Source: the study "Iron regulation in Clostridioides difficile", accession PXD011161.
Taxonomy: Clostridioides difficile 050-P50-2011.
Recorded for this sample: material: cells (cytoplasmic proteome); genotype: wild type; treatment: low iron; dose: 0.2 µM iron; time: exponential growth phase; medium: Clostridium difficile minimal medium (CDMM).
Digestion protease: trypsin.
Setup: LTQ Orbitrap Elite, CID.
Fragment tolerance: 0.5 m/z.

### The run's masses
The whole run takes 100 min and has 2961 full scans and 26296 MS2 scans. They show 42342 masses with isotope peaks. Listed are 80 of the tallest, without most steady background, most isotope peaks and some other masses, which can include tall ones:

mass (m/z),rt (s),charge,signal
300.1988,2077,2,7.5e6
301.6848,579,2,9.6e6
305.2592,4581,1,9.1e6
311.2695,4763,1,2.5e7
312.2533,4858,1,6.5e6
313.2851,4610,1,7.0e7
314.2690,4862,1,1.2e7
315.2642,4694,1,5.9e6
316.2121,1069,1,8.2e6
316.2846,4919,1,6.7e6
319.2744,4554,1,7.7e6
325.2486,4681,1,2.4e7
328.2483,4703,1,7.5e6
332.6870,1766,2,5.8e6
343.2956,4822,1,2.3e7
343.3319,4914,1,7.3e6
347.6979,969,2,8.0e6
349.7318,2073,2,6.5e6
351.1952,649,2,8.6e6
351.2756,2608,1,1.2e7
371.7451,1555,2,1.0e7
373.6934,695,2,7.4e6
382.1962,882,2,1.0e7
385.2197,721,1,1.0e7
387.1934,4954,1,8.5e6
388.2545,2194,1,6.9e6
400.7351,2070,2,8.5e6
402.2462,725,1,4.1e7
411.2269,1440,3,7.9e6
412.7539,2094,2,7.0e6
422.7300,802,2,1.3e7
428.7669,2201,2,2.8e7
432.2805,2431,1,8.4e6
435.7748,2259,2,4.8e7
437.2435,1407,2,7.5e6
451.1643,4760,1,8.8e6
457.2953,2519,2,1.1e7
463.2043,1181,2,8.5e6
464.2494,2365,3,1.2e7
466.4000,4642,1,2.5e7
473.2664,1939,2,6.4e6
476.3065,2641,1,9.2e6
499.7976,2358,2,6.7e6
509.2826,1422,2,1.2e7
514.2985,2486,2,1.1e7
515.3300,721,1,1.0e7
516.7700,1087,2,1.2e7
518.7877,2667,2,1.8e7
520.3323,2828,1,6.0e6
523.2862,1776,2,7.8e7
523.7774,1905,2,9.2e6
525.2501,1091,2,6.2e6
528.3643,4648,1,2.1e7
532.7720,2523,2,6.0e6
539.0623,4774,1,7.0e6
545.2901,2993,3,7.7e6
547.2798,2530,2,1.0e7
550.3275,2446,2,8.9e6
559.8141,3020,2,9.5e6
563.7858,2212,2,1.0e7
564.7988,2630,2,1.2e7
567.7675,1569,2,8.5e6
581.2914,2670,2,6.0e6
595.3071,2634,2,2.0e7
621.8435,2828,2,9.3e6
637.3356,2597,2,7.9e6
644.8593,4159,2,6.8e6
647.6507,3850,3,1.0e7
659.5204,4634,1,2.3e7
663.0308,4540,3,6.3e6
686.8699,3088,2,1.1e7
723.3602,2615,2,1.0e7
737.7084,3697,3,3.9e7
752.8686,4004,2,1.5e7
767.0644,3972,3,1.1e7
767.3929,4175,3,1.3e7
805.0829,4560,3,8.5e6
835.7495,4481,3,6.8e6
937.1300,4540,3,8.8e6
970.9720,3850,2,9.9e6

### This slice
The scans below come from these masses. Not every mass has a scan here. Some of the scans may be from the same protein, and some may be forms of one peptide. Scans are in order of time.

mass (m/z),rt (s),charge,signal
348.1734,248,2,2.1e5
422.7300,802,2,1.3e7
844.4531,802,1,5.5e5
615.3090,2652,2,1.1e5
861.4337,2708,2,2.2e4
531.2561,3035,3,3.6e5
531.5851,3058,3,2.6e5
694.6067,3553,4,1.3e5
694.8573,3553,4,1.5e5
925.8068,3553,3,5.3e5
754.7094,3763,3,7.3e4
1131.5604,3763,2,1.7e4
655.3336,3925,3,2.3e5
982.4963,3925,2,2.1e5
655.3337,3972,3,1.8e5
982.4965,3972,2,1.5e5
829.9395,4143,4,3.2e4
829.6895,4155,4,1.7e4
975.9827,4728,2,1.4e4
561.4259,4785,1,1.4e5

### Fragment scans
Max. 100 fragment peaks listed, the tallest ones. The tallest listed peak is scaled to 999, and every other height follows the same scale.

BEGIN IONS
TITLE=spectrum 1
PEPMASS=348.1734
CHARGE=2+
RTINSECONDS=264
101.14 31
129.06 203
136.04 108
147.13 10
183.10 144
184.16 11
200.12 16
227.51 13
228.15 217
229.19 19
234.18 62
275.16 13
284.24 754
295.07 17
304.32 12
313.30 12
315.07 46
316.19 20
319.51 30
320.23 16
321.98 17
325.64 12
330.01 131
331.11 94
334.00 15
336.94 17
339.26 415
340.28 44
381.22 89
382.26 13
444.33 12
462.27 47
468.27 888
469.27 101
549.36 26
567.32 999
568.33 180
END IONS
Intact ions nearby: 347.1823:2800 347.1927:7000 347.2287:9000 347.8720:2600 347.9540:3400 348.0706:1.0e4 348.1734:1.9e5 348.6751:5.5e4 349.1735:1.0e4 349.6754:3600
ID: GAVSM(ox)SK, 0.99
Source protein: Magnesium-transporting ATPase, P-type 1 (mgtA, Q180M0)
Annotated peaks:
101.14: a2
129.06: b2
228.15: b3
234.18: y2
284.24: y5^2
315.07: b4
339.26: prec-18^2
381.22: y3
382.26: y3 13C
462.27: b5
468.27: y4
469.27: y4 13C
567.32: y5
568.33: y5 13C

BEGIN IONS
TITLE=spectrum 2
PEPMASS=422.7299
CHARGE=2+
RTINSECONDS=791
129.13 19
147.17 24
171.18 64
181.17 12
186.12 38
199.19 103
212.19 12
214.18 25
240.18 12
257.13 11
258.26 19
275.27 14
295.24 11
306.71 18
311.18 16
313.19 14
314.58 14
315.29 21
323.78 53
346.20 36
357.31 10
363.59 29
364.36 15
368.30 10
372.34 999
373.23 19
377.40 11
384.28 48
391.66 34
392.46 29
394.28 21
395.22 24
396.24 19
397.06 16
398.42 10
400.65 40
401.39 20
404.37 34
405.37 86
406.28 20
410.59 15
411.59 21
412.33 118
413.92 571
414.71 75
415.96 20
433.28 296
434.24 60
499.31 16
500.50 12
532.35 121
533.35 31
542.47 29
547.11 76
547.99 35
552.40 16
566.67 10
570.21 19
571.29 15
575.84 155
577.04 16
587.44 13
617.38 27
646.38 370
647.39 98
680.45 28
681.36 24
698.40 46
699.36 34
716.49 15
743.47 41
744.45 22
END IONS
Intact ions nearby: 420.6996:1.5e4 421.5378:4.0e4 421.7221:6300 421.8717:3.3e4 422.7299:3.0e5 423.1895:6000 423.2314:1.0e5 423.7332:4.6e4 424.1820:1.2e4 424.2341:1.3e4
ID: TPNVSAQK, 0.99
Source protein: Magnesium-transporting ATPase, P-type 1 (mgtA, Q180M0)
Annotated peaks:
147.17: y1
171.18: a2
199.19: b2
323.78: y6^2
346.20: y3
372.34: y7^2
384.28: a4
394.28: b4-18
395.22: b4-17
412.33: b4
413.92: prec-18^2
433.28: y4
434.24: y4 13C
532.35: y5
533.35: y5 13C
646.38: y6
647.39: y6 13C
680.45: b7-18
698.40: b7
743.47: y7
744.45: y7 13C

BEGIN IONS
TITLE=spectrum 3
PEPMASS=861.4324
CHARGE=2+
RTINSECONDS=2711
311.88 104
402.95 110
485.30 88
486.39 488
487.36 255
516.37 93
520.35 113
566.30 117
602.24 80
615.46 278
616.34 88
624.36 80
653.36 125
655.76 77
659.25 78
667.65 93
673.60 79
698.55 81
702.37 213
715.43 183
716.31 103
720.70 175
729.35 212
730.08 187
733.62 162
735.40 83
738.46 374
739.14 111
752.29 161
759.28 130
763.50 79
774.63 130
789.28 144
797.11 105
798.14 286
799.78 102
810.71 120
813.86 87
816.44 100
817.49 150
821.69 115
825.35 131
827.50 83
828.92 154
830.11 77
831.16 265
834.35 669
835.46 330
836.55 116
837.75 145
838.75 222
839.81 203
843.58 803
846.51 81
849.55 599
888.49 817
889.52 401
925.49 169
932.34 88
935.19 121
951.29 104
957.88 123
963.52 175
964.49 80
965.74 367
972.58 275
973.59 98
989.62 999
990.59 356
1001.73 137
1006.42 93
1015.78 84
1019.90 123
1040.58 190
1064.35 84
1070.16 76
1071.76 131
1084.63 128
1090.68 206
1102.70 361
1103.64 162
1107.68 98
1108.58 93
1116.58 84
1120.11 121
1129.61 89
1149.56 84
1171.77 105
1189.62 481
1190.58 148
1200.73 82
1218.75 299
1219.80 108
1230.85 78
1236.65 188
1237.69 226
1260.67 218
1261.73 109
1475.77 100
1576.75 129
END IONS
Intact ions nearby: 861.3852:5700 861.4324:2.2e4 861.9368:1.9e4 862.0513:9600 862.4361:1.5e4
ID: FVSQASLTGESEPIEK, 0.99
Source protein: Magnesium-transporting ATPase, P-type 1 (mgtA, Q180M0)
Annotated peaks:
486.39: y4
516.37: b5-17
602.24: b6-18
615.46: y5
616.34: y5 13C
702.37: y6
715.43: b7-18
733.62: b7
738.46: y14^2
816.44: b8-18
817.49: b8-17
834.35: b8
835.46: b8 13C
888.49: y8
889.52: y8 13C
989.62: y9
990.59: y9 13C
1084.63: y10-18
1102.70: y10
1103.64: y10 13C
1107.68: b11
1189.62: y11
1190.58: y11 13C
1236.65: b12
1260.67: y12
1261.73: y12 13C
1475.77: y14

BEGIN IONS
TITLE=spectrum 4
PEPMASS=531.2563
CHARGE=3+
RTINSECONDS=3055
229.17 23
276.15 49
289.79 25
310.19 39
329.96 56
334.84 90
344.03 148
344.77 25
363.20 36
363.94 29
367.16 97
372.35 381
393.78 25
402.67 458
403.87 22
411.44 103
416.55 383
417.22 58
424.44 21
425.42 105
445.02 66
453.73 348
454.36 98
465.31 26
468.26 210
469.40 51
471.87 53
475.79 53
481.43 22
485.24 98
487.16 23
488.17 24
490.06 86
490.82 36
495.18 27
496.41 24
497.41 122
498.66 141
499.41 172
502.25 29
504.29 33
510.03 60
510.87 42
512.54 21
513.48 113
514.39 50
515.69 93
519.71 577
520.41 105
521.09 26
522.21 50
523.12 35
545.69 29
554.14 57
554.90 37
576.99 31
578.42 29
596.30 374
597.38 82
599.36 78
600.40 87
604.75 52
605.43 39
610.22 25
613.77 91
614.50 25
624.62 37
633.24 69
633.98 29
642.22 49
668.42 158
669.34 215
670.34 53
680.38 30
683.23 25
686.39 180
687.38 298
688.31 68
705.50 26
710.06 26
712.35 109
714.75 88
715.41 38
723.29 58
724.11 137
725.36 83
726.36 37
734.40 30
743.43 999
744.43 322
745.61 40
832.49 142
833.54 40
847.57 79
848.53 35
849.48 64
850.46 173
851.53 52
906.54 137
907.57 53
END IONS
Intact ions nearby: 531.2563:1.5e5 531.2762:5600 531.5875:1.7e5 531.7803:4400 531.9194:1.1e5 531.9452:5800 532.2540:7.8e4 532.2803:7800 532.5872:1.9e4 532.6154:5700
ID: HAYLNSYFQTGYK, 0.99
Source protein: Magnesium-transporting ATPase, P-type 1 (mgtA, Q180M0)
Annotated peaks:
310.19: y2
334.84: b6-18^2
344.03: b6^2
367.16: y3
372.35: y6^2
425.42: b7^2
453.73: y7^2
468.26: y4
469.40: y4 13C
485.24: b4
497.41: y8^2
498.66: b8^2
596.30: y5
597.38: y5 13C
599.36: b5
686.39: b6
743.43: y6
744.43: y6 13C
849.48: b7
906.54: y7
907.57: y7 13C

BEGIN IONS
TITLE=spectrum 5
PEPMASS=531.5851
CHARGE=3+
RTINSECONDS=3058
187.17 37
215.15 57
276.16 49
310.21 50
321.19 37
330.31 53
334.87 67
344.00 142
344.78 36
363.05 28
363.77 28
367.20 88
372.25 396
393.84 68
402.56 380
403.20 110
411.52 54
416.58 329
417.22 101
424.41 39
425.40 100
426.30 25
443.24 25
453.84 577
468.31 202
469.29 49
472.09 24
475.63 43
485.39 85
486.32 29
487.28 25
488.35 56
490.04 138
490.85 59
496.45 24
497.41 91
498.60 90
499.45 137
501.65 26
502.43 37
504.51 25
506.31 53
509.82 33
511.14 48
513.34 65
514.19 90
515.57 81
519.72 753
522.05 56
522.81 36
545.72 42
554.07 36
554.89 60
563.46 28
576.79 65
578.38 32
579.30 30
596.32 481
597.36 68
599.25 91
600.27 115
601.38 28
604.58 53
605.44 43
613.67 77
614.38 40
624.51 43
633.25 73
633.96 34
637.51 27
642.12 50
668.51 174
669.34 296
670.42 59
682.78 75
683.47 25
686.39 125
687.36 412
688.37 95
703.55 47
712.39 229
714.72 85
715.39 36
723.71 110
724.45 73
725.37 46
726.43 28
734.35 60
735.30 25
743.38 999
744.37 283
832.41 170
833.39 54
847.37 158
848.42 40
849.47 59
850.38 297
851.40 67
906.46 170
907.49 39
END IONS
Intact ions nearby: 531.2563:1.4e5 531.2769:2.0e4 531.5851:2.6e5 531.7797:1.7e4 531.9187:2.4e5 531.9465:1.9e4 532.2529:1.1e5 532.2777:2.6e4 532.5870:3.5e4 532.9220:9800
Compared with scan 4, this peptide measures about 0.99 Da heavier. The peaks in common include that scan's y2, y3, y4, y5, y6, y7, y7^2 and y8^2.
ID: HAYLN(deam)SYFQTGYK, 0.90
Source protein: Magnesium-transporting ATPase, P-type 1 (mgtA, Q180M0)
Annotated peaks:
310.21: y2
367.20: y3
372.25: y6^2 or b3
453.84: y7^2
468.31: y4
469.29: y4 13C
485.39: b4
486.32: b4 13C
497.41: y8^2
499.45: b8^2
596.32: y5
597.36: y5 13C
600.27: b5
601.38: b5 13C
669.34: b6-18
670.42: b6-18 13C
687.36: b6
688.37: b6 13C
723.71: b12^2
743.38: y6
744.37: y6 13C
832.41: b7-18
850.38: b7
851.40: b7 13C
906.46: y7
907.49: y7 13C

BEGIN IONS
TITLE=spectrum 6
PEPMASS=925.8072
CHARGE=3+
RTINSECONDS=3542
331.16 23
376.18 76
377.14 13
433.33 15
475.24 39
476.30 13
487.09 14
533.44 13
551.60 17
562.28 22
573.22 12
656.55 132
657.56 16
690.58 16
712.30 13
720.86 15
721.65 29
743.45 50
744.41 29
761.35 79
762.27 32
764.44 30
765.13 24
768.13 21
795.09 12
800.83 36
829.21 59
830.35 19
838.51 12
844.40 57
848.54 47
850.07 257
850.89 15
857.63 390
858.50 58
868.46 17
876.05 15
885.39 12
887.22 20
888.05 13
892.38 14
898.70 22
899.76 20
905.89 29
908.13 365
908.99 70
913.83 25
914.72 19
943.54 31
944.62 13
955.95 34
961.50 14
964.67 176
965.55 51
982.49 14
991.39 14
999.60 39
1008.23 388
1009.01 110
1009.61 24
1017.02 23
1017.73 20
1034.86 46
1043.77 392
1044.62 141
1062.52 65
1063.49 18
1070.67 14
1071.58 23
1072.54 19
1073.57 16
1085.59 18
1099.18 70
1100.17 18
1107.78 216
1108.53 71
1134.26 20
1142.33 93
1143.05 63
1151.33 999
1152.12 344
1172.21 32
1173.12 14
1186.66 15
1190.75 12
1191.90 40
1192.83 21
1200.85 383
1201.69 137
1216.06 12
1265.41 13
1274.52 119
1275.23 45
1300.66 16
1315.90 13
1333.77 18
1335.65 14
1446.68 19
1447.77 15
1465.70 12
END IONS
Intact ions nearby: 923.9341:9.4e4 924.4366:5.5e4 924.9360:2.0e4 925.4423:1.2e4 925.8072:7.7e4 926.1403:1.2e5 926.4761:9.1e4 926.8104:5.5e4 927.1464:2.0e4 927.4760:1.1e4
ID: DLFVSQASLTGESEPIEKTPNVSAQK, 0.99
Source protein: Magnesium-transporting ATPase, P-type 1 (mgtA, Q180M0)
Annotated peaks:
376.18: b3
377.14: b3 13C
475.24: b4
476.30: b4 13C
562.28: b5
656.55: y12^2
761.35: b7
762.27: b7 13C
764.44: y14^2
844.40: y8
850.07: y24^3
857.63: y16^2
908.13: y17^2
943.54: b9-18
944.62: b9-18 13C
964.67: y18^2
1008.23: y19^2
1017.02: b19^2
1043.77: y20^2
1062.52: b10
1063.49: b10 13C
1107.78: y21^2
1142.33: y22-18^2
1151.33: y22^2
1172.21: b22^2
1200.85: y23^2
1274.52: y24^2

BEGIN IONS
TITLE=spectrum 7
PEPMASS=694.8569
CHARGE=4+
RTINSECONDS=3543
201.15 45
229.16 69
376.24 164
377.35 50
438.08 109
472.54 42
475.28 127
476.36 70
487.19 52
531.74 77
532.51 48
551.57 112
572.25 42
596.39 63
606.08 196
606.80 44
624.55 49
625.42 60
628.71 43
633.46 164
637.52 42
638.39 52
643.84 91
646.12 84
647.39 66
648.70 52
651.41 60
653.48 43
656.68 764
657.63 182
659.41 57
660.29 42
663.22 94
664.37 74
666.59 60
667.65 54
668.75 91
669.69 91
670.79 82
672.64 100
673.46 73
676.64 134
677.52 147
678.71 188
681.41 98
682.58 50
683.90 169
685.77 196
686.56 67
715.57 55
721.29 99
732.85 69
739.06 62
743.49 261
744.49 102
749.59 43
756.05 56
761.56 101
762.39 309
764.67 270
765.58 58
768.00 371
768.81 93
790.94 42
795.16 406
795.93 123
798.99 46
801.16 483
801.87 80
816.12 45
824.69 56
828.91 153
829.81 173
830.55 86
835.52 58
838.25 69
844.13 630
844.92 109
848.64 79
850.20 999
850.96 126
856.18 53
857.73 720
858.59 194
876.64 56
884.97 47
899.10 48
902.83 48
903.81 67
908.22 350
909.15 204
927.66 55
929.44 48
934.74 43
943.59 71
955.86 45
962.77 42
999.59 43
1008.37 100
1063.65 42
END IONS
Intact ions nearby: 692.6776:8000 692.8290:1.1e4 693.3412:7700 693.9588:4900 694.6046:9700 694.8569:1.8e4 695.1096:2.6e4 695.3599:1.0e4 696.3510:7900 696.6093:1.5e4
ID: DLFVSQASLTGESEPIEKTPNVSAQK isolated at M+1, 0.95
Source protein: Magnesium-transporting ATPase, P-type 1 (mgtA, Q180M0)
Annotated peaks:
201.15: a2
229.16: b2
376.24: b3
377.35: b3 13C
475.28: b4
551.57: y10^2
606.08: y17^3
656.68: y12^2
668.75: b13^2
672.64: y19^3
721.29: y13^2
743.49: y7
744.49: y7 13C
761.56: b7
764.67: y14^2
768.00: y22^3
801.16: y23^3
828.91: y15^2 or b16-18^2
850.20: y24^3
857.73: y16^2
908.22: y17^2
1008.37: y19^2 or b19-18^2

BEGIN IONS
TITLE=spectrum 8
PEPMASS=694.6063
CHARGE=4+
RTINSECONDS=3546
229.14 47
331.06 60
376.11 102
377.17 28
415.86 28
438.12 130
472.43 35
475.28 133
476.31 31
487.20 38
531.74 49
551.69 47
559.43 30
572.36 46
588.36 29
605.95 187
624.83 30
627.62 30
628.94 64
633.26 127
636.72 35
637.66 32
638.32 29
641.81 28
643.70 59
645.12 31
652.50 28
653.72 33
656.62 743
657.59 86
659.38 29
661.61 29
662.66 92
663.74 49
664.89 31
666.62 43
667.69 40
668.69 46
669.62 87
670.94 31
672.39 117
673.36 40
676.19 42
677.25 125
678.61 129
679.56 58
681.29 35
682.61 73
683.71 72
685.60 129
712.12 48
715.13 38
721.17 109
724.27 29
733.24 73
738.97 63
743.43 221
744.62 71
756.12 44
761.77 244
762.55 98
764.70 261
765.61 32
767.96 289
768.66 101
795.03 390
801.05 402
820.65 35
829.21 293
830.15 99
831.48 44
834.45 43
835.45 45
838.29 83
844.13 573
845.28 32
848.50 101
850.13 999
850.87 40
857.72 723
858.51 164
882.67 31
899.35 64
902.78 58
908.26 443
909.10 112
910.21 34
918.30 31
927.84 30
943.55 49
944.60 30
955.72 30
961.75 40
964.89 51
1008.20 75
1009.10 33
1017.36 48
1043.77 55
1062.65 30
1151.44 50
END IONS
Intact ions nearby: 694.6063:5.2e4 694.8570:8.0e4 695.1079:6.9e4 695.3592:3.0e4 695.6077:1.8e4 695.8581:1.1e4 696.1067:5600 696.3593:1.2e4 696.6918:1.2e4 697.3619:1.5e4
The same neutral mass as scan 6, in a different charge state and at about the same time. The peaks in common include scan 6's b3, b4, b10, y12^2, y14^2, y16^2, y17^2 and y24^3.
ID: DLFVSQASLTGESEPIEKTPNVSAQK, 0.99
Source protein: Magnesium-transporting ATPase, P-type 1 (mgtA, Q180M0)
Annotated peaks:
229.14: b2
376.11: b3
377.17: b3 13C
475.28: b4
476.31: b4 13C
605.95: y17^3
656.62: y12^2
672.39: b6-18 or y19^3
721.17: y13^2
743.43: y7
744.62: y7 13C
764.70: y14^2
767.96: y22^3
801.05: y23^3
829.21: y15^2 or b16-18^2
838.29: b16^2
844.13: y8 or y24-18^3
848.50: b8
850.13: y24^3
857.72: y16^2
908.26: y17^2
943.55: b9-18
944.60: b9-18 13C
1062.65: b10

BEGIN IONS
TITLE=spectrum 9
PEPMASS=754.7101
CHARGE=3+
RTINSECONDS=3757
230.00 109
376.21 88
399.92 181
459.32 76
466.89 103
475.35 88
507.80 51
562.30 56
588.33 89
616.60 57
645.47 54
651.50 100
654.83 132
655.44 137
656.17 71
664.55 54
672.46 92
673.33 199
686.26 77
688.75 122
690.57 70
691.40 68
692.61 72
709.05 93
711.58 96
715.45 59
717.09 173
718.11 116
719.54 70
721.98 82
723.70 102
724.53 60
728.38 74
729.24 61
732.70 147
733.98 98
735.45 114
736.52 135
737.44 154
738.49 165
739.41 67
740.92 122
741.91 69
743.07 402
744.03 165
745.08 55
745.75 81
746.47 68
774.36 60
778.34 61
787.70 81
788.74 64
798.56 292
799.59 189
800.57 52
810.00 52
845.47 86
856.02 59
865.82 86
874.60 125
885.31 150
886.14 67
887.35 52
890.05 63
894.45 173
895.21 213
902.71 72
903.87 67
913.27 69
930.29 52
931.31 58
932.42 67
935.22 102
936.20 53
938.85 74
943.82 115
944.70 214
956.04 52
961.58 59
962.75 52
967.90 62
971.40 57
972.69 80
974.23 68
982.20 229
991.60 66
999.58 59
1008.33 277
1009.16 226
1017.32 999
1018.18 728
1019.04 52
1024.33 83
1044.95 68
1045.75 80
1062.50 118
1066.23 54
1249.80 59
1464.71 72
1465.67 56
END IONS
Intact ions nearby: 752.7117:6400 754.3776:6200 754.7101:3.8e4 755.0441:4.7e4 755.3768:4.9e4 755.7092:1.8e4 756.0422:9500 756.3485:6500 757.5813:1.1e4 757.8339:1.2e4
Against scan 8, the neutral mass is about 513.29 Da lighter. Recurring here: that scan's b3, b4 and b10. Moved by the same mass, divided by the ion's charge: scan 8's y7 to 230.00 (y2 here), y12^2 to 399.92 (y7^2 here), y14^2 to 507.80 (y9^2 here), y17^2 to 651.50 (y12^2 here).
ID: DLFVSQASLTGESEPIEKTPN, 0.99
Source protein: Magnesium-transporting ATPase, P-type 1 (mgtA, Q180M0)
Annotated peaks:
230.00: y2
376.21: b3
399.92: y7^2
459.32: y4
475.35: b4
507.80: y9^2
562.30: b5
588.33: y5
651.50: y12^2
673.33: b6-17
732.70: b14^2
798.56: y7
799.59: y7 13C
894.45: y17^2
961.58: b9
1017.32: b19^2 or y19^2
1062.50: b10
1464.71: b14
1465.67: b14 13C

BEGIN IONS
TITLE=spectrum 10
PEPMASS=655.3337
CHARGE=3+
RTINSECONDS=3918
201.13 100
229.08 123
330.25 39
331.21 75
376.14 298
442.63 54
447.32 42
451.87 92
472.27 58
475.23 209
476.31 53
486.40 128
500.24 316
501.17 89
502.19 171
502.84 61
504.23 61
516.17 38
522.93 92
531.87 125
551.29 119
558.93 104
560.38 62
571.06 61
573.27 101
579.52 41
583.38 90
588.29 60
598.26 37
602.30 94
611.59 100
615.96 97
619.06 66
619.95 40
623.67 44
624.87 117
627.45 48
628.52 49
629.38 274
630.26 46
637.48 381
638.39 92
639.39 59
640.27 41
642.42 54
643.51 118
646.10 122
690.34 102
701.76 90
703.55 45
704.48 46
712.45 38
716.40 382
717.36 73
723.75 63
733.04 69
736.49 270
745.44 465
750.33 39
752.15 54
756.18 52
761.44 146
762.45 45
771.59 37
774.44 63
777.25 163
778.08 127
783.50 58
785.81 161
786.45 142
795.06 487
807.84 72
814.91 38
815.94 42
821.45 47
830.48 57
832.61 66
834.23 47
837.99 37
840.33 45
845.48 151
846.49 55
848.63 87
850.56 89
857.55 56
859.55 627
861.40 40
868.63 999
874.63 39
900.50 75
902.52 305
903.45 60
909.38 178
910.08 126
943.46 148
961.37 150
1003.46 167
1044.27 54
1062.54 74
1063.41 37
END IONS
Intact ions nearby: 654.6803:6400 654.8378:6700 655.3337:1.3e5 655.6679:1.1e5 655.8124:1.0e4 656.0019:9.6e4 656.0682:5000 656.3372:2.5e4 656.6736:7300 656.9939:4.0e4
Relative to scan 9, this peptide measures about 298.13 Da lighter. Shared peaks include scan 9's b3, b4, b9 and b10. Moved by the same mass, divided by the ion's charge: that scan's y7 to 500.24 (y4 here), y12^2 to 502.19 (y9^2 here), y17^2 to 745.44 (y14^2 here).
ID: DLFVSQASLTGESEPIE(me)K, 0.75 / DLFVSQASLTGESE(me)PIEK, 0.10
Source protein: Magnesium-transporting ATPase, P-type 1 (mgtA, Q180M0)
Annotated peaks for the first candidate:
201.13: a2
229.08: b2
376.14: b3
451.87: y8^2
475.23: b4
476.31: b4 13C
500.24: y4
501.17: y4 13C
502.19: y9^2
522.93: b10-18^2
531.87: b10^2
551.29: b11-18^2
558.93: y10^2
602.30: y11^2
615.96: b12-18^2
624.87: b12^2
629.38: y5
630.26: y5 13C
637.48: y12^2
690.34: b6
701.76: y13^2
716.40: y6
717.36: y6 13C
745.44: y14^2
761.44: b7
762.45: b7 13C
795.06: y15^2
845.48: y7
846.49: y7 13C
859.55: y16-18^2
868.63: y16^2
902.52: y8
903.45: y8 13C
909.38: b17^2
943.46: b9-18
961.37: b9
1003.46: y9
1062.54: b10
1063.41: b10 13C

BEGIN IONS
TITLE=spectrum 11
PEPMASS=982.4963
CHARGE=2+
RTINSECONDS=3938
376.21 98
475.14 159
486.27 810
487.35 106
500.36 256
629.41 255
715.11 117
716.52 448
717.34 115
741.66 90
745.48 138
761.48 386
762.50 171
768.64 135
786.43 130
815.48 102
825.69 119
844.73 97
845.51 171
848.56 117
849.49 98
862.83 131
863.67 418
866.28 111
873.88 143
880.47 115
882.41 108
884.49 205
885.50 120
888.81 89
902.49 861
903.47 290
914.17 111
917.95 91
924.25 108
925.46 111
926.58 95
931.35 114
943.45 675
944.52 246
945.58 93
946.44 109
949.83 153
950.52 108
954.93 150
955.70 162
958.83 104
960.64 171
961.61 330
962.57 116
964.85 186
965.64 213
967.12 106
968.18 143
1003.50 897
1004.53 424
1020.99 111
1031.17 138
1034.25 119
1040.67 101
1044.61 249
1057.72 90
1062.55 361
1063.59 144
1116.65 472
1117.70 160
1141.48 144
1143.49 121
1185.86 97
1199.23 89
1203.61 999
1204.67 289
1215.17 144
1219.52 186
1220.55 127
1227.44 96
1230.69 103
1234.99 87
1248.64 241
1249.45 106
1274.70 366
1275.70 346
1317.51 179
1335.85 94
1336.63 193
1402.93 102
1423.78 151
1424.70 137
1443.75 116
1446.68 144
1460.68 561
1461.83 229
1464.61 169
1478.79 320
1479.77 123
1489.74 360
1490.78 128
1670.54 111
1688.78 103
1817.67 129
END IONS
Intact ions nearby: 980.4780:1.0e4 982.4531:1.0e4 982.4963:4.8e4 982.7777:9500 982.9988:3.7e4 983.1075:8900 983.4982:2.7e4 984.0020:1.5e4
Compared with scan 9, this peptide measures about 298.13 Da lighter. Shared peaks include that scan's b3, b9 and b10. Moved by the same mass, divided by the ion's charge: scan 9's y17^2 to 745.48 (y14^2 here).
ID: DLFVSQASLTGESE(me)PIEK, 0.85
Source protein: Magnesium-transporting ATPase, P-type 1 (mgtA, Q180M0)
Annotated peaks:
376.21: b3
486.27: y4
487.35: y4 13C
629.41: y5
716.52: y6
717.34: y6 13C
745.48: y14^2
761.48: b7
762.50: b7 13C
845.51: y7
848.56: b8
884.49: y8-18
902.49: y8
903.47: y8 13C
943.45: b9-18
961.61: b9
962.57: b9 13C
1003.50: y9
1004.53: y9 13C
1044.61: b10-18
1062.55: b10
1063.59: b10 13C
1116.65: y10
1117.70: y10 13C
1203.61: y11
1204.67: y11 13C
1230.69: b12-18
1248.64: b12
1249.45: b12 13C
1274.70: y12
1275.70: y12 13C
1460.68: b14-18
1461.83: b14-18 13C
1478.79: b14
1479.77: b14 13C
1489.74: y14
1490.78: y14 13C

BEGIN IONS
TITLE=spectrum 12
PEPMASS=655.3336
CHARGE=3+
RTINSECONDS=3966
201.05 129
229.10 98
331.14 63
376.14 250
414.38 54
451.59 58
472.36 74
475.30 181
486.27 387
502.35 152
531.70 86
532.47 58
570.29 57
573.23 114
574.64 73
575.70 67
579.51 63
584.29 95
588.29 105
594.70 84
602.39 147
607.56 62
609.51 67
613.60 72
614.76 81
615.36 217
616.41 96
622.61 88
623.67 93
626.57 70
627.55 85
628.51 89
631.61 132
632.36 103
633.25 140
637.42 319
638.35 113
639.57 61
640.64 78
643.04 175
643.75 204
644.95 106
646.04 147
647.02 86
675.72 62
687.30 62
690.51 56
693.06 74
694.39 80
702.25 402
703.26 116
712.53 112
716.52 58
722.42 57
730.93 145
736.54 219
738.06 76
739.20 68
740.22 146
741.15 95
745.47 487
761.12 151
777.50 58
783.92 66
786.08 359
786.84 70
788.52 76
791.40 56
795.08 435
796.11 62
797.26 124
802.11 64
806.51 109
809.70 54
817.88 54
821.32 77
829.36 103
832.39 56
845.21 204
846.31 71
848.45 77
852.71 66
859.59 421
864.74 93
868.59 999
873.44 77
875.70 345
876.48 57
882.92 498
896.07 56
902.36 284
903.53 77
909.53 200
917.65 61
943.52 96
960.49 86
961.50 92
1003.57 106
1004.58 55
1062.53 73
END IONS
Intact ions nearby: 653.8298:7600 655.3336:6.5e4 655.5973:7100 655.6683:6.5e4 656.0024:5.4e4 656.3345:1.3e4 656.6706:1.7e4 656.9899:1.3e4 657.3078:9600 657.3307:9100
The same neutral mass as scan 11, in a different charge state and at about the same time. A modification may sit on another residue here, which would move the fragments between the two sites. The peaks in common include scan 11's b3, b8, b9, b10, y4, y8, y9 and y14^2.
ID: DLFVSQASLTGE(me)SEPIEK, 0.90
Source protein: Magnesium-transporting ATPase, P-type 1 (mgtA, Q180M0)
Annotated peaks:
201.05: a2
229.10: b2
376.14: b3
475.30: b4
486.27: y4
502.35: y9^2
531.70: b10^2
602.39: y11^2
615.36: y5
616.41: y5 13C
631.61: b12^2
637.42: y12^2
702.25: y6
703.26: y6 13C
730.93: b14-18^2
745.47: y14^2
786.08: y15-18^2
788.52: b15^2
795.08: y15^2
845.21: y7 or b16^2
848.45: b8
859.59: y16-18^2
868.59: y16^2
902.36: y8
903.53: y8 13C
909.53: b17^2
961.50: b9
1003.57: y9
1004.58: y9 13C
1062.53: b10

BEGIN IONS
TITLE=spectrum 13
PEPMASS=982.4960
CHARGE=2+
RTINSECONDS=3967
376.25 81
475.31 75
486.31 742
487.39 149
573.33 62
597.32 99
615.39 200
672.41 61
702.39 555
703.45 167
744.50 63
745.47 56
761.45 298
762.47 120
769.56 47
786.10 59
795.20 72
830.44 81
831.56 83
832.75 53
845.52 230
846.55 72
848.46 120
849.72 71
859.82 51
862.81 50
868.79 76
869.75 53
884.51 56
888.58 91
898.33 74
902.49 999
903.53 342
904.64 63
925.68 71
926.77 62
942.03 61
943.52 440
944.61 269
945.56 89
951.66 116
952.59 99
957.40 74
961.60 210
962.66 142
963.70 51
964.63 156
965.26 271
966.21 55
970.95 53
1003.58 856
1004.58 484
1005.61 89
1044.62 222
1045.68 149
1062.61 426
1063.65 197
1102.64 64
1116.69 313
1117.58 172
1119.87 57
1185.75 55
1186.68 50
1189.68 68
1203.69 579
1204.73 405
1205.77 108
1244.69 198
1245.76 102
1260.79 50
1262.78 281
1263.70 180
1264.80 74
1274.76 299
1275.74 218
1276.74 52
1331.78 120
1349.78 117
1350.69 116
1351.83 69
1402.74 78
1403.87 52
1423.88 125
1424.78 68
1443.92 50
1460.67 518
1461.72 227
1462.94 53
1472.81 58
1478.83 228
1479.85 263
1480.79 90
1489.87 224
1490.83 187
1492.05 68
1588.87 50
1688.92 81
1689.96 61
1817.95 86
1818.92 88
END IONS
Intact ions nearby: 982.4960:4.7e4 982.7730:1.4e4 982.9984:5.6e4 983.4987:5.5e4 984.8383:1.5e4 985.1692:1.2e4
Same precursor as scan 11 and at about the same time. A modification may sit on another residue here, which would move the fragments between the two sites. Shared peaks include scan 11's y4, y7, y8, y9, y10, y11, y12 and y14.
ID: DLFVSQASLTGE(me)SEPIEK, 0.90
Source protein: Magnesium-transporting ATPase, P-type 1 (mgtA, Q180M0)
Annotated peaks:
376.25: b3
475.31: b4
486.31: y4
487.39: y4 13C
597.32: y5-18
615.39: y5
672.41: b6-18
702.39: y6
703.45: y6 13C
744.50: b7-17
761.45: b7
762.47: b7 13C
795.20: y15^2
830.44: b8-18
831.56: b8-17
832.75: b8-17 13C
845.52: y7
846.55: y7 13C
848.46: b8
884.51: y8-18
902.49: y8
903.53: y8 13C
943.52: b9-18
944.61: b9-18 13C
961.60: b9
962.66: b9 13C
1003.58: y9
1004.58: y9 13C
1044.62: b10-18
1045.68: b10-18 13C
1062.61: b10
1063.65: b10 13C
1102.64: b11-17
1116.69: y10
1117.58: y10 13C
1185.75: y11-18
1203.69: y11
1204.73: y11 13C
1244.69: b12-18
1245.76: b12-18 13C
1262.78: b12
1263.70: b12 13C
1274.76: y12
1275.74: y12 13C
1331.78: b13-18
1349.78: b13
1350.69: b13 13C
1402.74: y13
1403.87: y13 13C
1460.67: b14-18
1472.81: y14-17
1478.83: b14
1479.85: b14 13C
1489.87: y14
1490.83: y14 13C
1588.87: y15
1688.92: b16
1689.96: b16 13C
1817.95: b17
1818.92: b17 13C

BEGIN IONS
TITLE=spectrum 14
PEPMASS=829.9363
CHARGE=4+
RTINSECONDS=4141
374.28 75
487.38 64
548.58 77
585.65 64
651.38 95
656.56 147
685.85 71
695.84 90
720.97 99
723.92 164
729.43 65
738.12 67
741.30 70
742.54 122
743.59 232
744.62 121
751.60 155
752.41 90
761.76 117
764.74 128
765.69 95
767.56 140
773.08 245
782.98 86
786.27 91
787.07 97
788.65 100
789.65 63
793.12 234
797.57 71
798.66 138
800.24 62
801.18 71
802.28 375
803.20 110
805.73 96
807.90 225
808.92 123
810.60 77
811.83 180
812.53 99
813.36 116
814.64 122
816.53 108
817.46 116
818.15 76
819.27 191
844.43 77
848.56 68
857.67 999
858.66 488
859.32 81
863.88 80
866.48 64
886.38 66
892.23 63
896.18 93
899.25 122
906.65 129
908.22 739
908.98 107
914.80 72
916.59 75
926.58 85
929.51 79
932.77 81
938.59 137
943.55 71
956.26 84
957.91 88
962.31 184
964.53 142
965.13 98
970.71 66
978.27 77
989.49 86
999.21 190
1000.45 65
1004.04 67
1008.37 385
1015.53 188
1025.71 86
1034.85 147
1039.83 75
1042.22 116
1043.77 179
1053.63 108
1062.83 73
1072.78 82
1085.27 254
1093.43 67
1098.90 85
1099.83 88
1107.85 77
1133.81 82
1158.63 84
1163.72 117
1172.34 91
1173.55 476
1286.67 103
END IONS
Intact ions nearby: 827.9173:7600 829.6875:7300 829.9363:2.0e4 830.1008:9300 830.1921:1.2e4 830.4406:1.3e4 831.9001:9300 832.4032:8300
ID: ILDAKDLFVSQASLTGESEPIEKTPNVSAQK isolated at M+1, 0.55 / ILDAKDLFVSQASLTGESEPIEKTPN(deam)VSAQK, 0.20 / ILDAKDLFVSQASLTGESEPIEKTPNVSAQ(deam)K, 0.05
Source protein: Magnesium-transporting ATPase, P-type 1 (mgtA, Q180M0), if the peptide is right
Annotated peaks for the first candidate:
656.56: b6
743.59: y7
744.62: y7 13C
751.60: b7-18 or b14^2
764.74: y14^2
802.28: b15^2
857.67: y16^2
908.22: y17^2
916.59: b8
938.59: b18^2
1008.37: y19^2
1043.77: y20^2
1107.85: y21^2

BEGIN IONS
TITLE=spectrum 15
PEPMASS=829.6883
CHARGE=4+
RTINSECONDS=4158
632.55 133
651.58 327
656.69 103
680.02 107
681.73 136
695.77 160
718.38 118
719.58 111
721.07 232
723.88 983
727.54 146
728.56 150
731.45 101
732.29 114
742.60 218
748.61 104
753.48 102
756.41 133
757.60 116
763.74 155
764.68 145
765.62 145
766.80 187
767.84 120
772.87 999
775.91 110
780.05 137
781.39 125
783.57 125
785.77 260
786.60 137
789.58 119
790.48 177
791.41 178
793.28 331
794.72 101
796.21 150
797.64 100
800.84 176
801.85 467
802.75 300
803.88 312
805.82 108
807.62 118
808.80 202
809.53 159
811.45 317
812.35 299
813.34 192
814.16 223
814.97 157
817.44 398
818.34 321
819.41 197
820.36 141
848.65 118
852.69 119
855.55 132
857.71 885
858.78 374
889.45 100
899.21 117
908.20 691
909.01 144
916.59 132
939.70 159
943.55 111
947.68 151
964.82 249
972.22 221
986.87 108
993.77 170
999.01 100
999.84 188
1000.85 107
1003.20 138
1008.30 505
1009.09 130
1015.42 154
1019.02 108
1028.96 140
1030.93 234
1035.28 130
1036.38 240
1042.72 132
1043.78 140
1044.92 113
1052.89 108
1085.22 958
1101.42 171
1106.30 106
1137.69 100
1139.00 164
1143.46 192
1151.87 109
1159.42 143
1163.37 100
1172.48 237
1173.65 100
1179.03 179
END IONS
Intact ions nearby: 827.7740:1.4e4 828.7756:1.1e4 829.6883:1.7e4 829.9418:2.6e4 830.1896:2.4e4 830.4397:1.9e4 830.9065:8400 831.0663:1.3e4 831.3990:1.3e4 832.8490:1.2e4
Compared with scan 6, this peptide measures about 540.32 Da heavier. Shared peaks include scan 6's y16^2, y17^2, y19^2 and y20^2. Moved by the same mass: that scan's b3 to 916.59 (b8 here).
ID: ILDAKDLFVSQASLTGESEPIEKTPNVSAQK, 0.99
Source protein: Magnesium-transporting ATPase, P-type 1 (mgtA, Q180M0)
Annotated peaks:
651.58: b12^2
801.85: b15^2
857.71: y16^2
908.20: y17^2
916.59: b8
1003.20: b19^2
1008.30: y19^2
1043.78: y20^2

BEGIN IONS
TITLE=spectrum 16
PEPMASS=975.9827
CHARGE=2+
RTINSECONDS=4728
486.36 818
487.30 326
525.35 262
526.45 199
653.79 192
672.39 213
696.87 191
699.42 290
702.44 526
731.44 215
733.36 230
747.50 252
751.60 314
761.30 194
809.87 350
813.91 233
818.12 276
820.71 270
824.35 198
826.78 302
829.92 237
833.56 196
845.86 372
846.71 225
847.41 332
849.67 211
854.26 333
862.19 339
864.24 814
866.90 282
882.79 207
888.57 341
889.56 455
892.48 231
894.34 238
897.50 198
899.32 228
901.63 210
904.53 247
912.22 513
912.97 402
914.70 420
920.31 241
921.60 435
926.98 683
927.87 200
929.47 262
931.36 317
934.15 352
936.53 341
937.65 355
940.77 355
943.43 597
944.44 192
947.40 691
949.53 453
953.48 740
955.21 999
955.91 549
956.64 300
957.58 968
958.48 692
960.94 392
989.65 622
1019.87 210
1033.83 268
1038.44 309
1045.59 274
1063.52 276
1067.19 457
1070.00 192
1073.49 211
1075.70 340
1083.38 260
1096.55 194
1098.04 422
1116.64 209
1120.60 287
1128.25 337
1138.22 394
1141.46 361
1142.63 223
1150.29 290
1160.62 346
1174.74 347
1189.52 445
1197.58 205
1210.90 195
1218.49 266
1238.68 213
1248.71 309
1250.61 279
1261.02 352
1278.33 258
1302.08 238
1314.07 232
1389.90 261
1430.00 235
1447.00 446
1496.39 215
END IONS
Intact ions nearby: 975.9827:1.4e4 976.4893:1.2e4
Against scan 13, this peptide measures about 13.03 Da lighter. The peaks in common include scan 13's y4 and y6. Shifted by that mass: that scan's y13 to 1389.90.
ID: DLFVSQ(deam)ASLTGESEPIEK, 0.70 / DLFVSQASLTGESEPIEK isolated at M+1, 0.10
Source protein: Magnesium-transporting ATPase, P-type 1 (mgtA, Q180M0), if the peptide is right
Annotated peaks for the first candidate:
486.36: y4
487.30: y4 13C
702.44: y6
849.67: b8
862.19: y16^2
888.57: y8
989.65: y9
1045.59: b10-18
1063.52: b10
1120.60: b11
1189.52: y11
1389.90: y13

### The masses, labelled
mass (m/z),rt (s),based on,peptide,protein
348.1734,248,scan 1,GAVSM(ox)SK,mgtA
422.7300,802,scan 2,TPNVSAQK,mgtA
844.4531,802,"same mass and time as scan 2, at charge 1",TPNVSAQK,mgtA
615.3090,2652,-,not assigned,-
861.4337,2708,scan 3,FVSQASLTGESEPIEK,mgtA
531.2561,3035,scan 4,HAYLNSYFQTGYK,mgtA
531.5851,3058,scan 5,HAYLN(deam)SYFQTGYK,mgtA
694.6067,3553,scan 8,DLFVSQASLTGESEPIEKTPNVSAQK,mgtA
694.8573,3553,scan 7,DLFVSQASLTGESEPIEKTPNVSAQK isolated at M+1,mgtA
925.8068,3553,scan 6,DLFVSQASLTGESEPIEKTPNVSAQK,mgtA
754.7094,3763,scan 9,DLFVSQASLTGESEPIEKTPN,mgtA
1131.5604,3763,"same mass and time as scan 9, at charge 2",DLFVSQASLTGESEPIEKTPN,mgtA
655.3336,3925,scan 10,DLFVSQASLTGESEPIE(me)K (site uncertain),mgtA
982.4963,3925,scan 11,DLFVSQASLTGESE(me)PIEK,mgtA
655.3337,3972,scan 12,DLFVSQASLTGE(me)SEPIEK,mgtA
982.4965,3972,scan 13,DLFVSQASLTGE(me)SEPIEK,mgtA
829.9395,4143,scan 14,ILDAKDLFVSQASLTGESEPIEKTPNVSAQK isolated at M+1 (uncertain),"mgtA, if the peptide is right"
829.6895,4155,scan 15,ILDAKDLFVSQASLTGESEPIEKTPNVSAQK,mgtA
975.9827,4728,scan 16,DLFVSQ(deam)ASLTGESEPIEK (uncertain),"mgtA, if the peptide is right"
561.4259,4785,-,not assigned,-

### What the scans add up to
- Scans 1, 2, 3, 4, 5, 6, 7, 8, 9, 10, 11, 12, 13 and 15: 8 peptides of Magnesium-transporting ATPase, P-type 1 (mgtA, Q180M0). These scans cover residues 195-225, 338-344 and 396-408 of its 921 residues. Scans 14 and 16 may belong here too.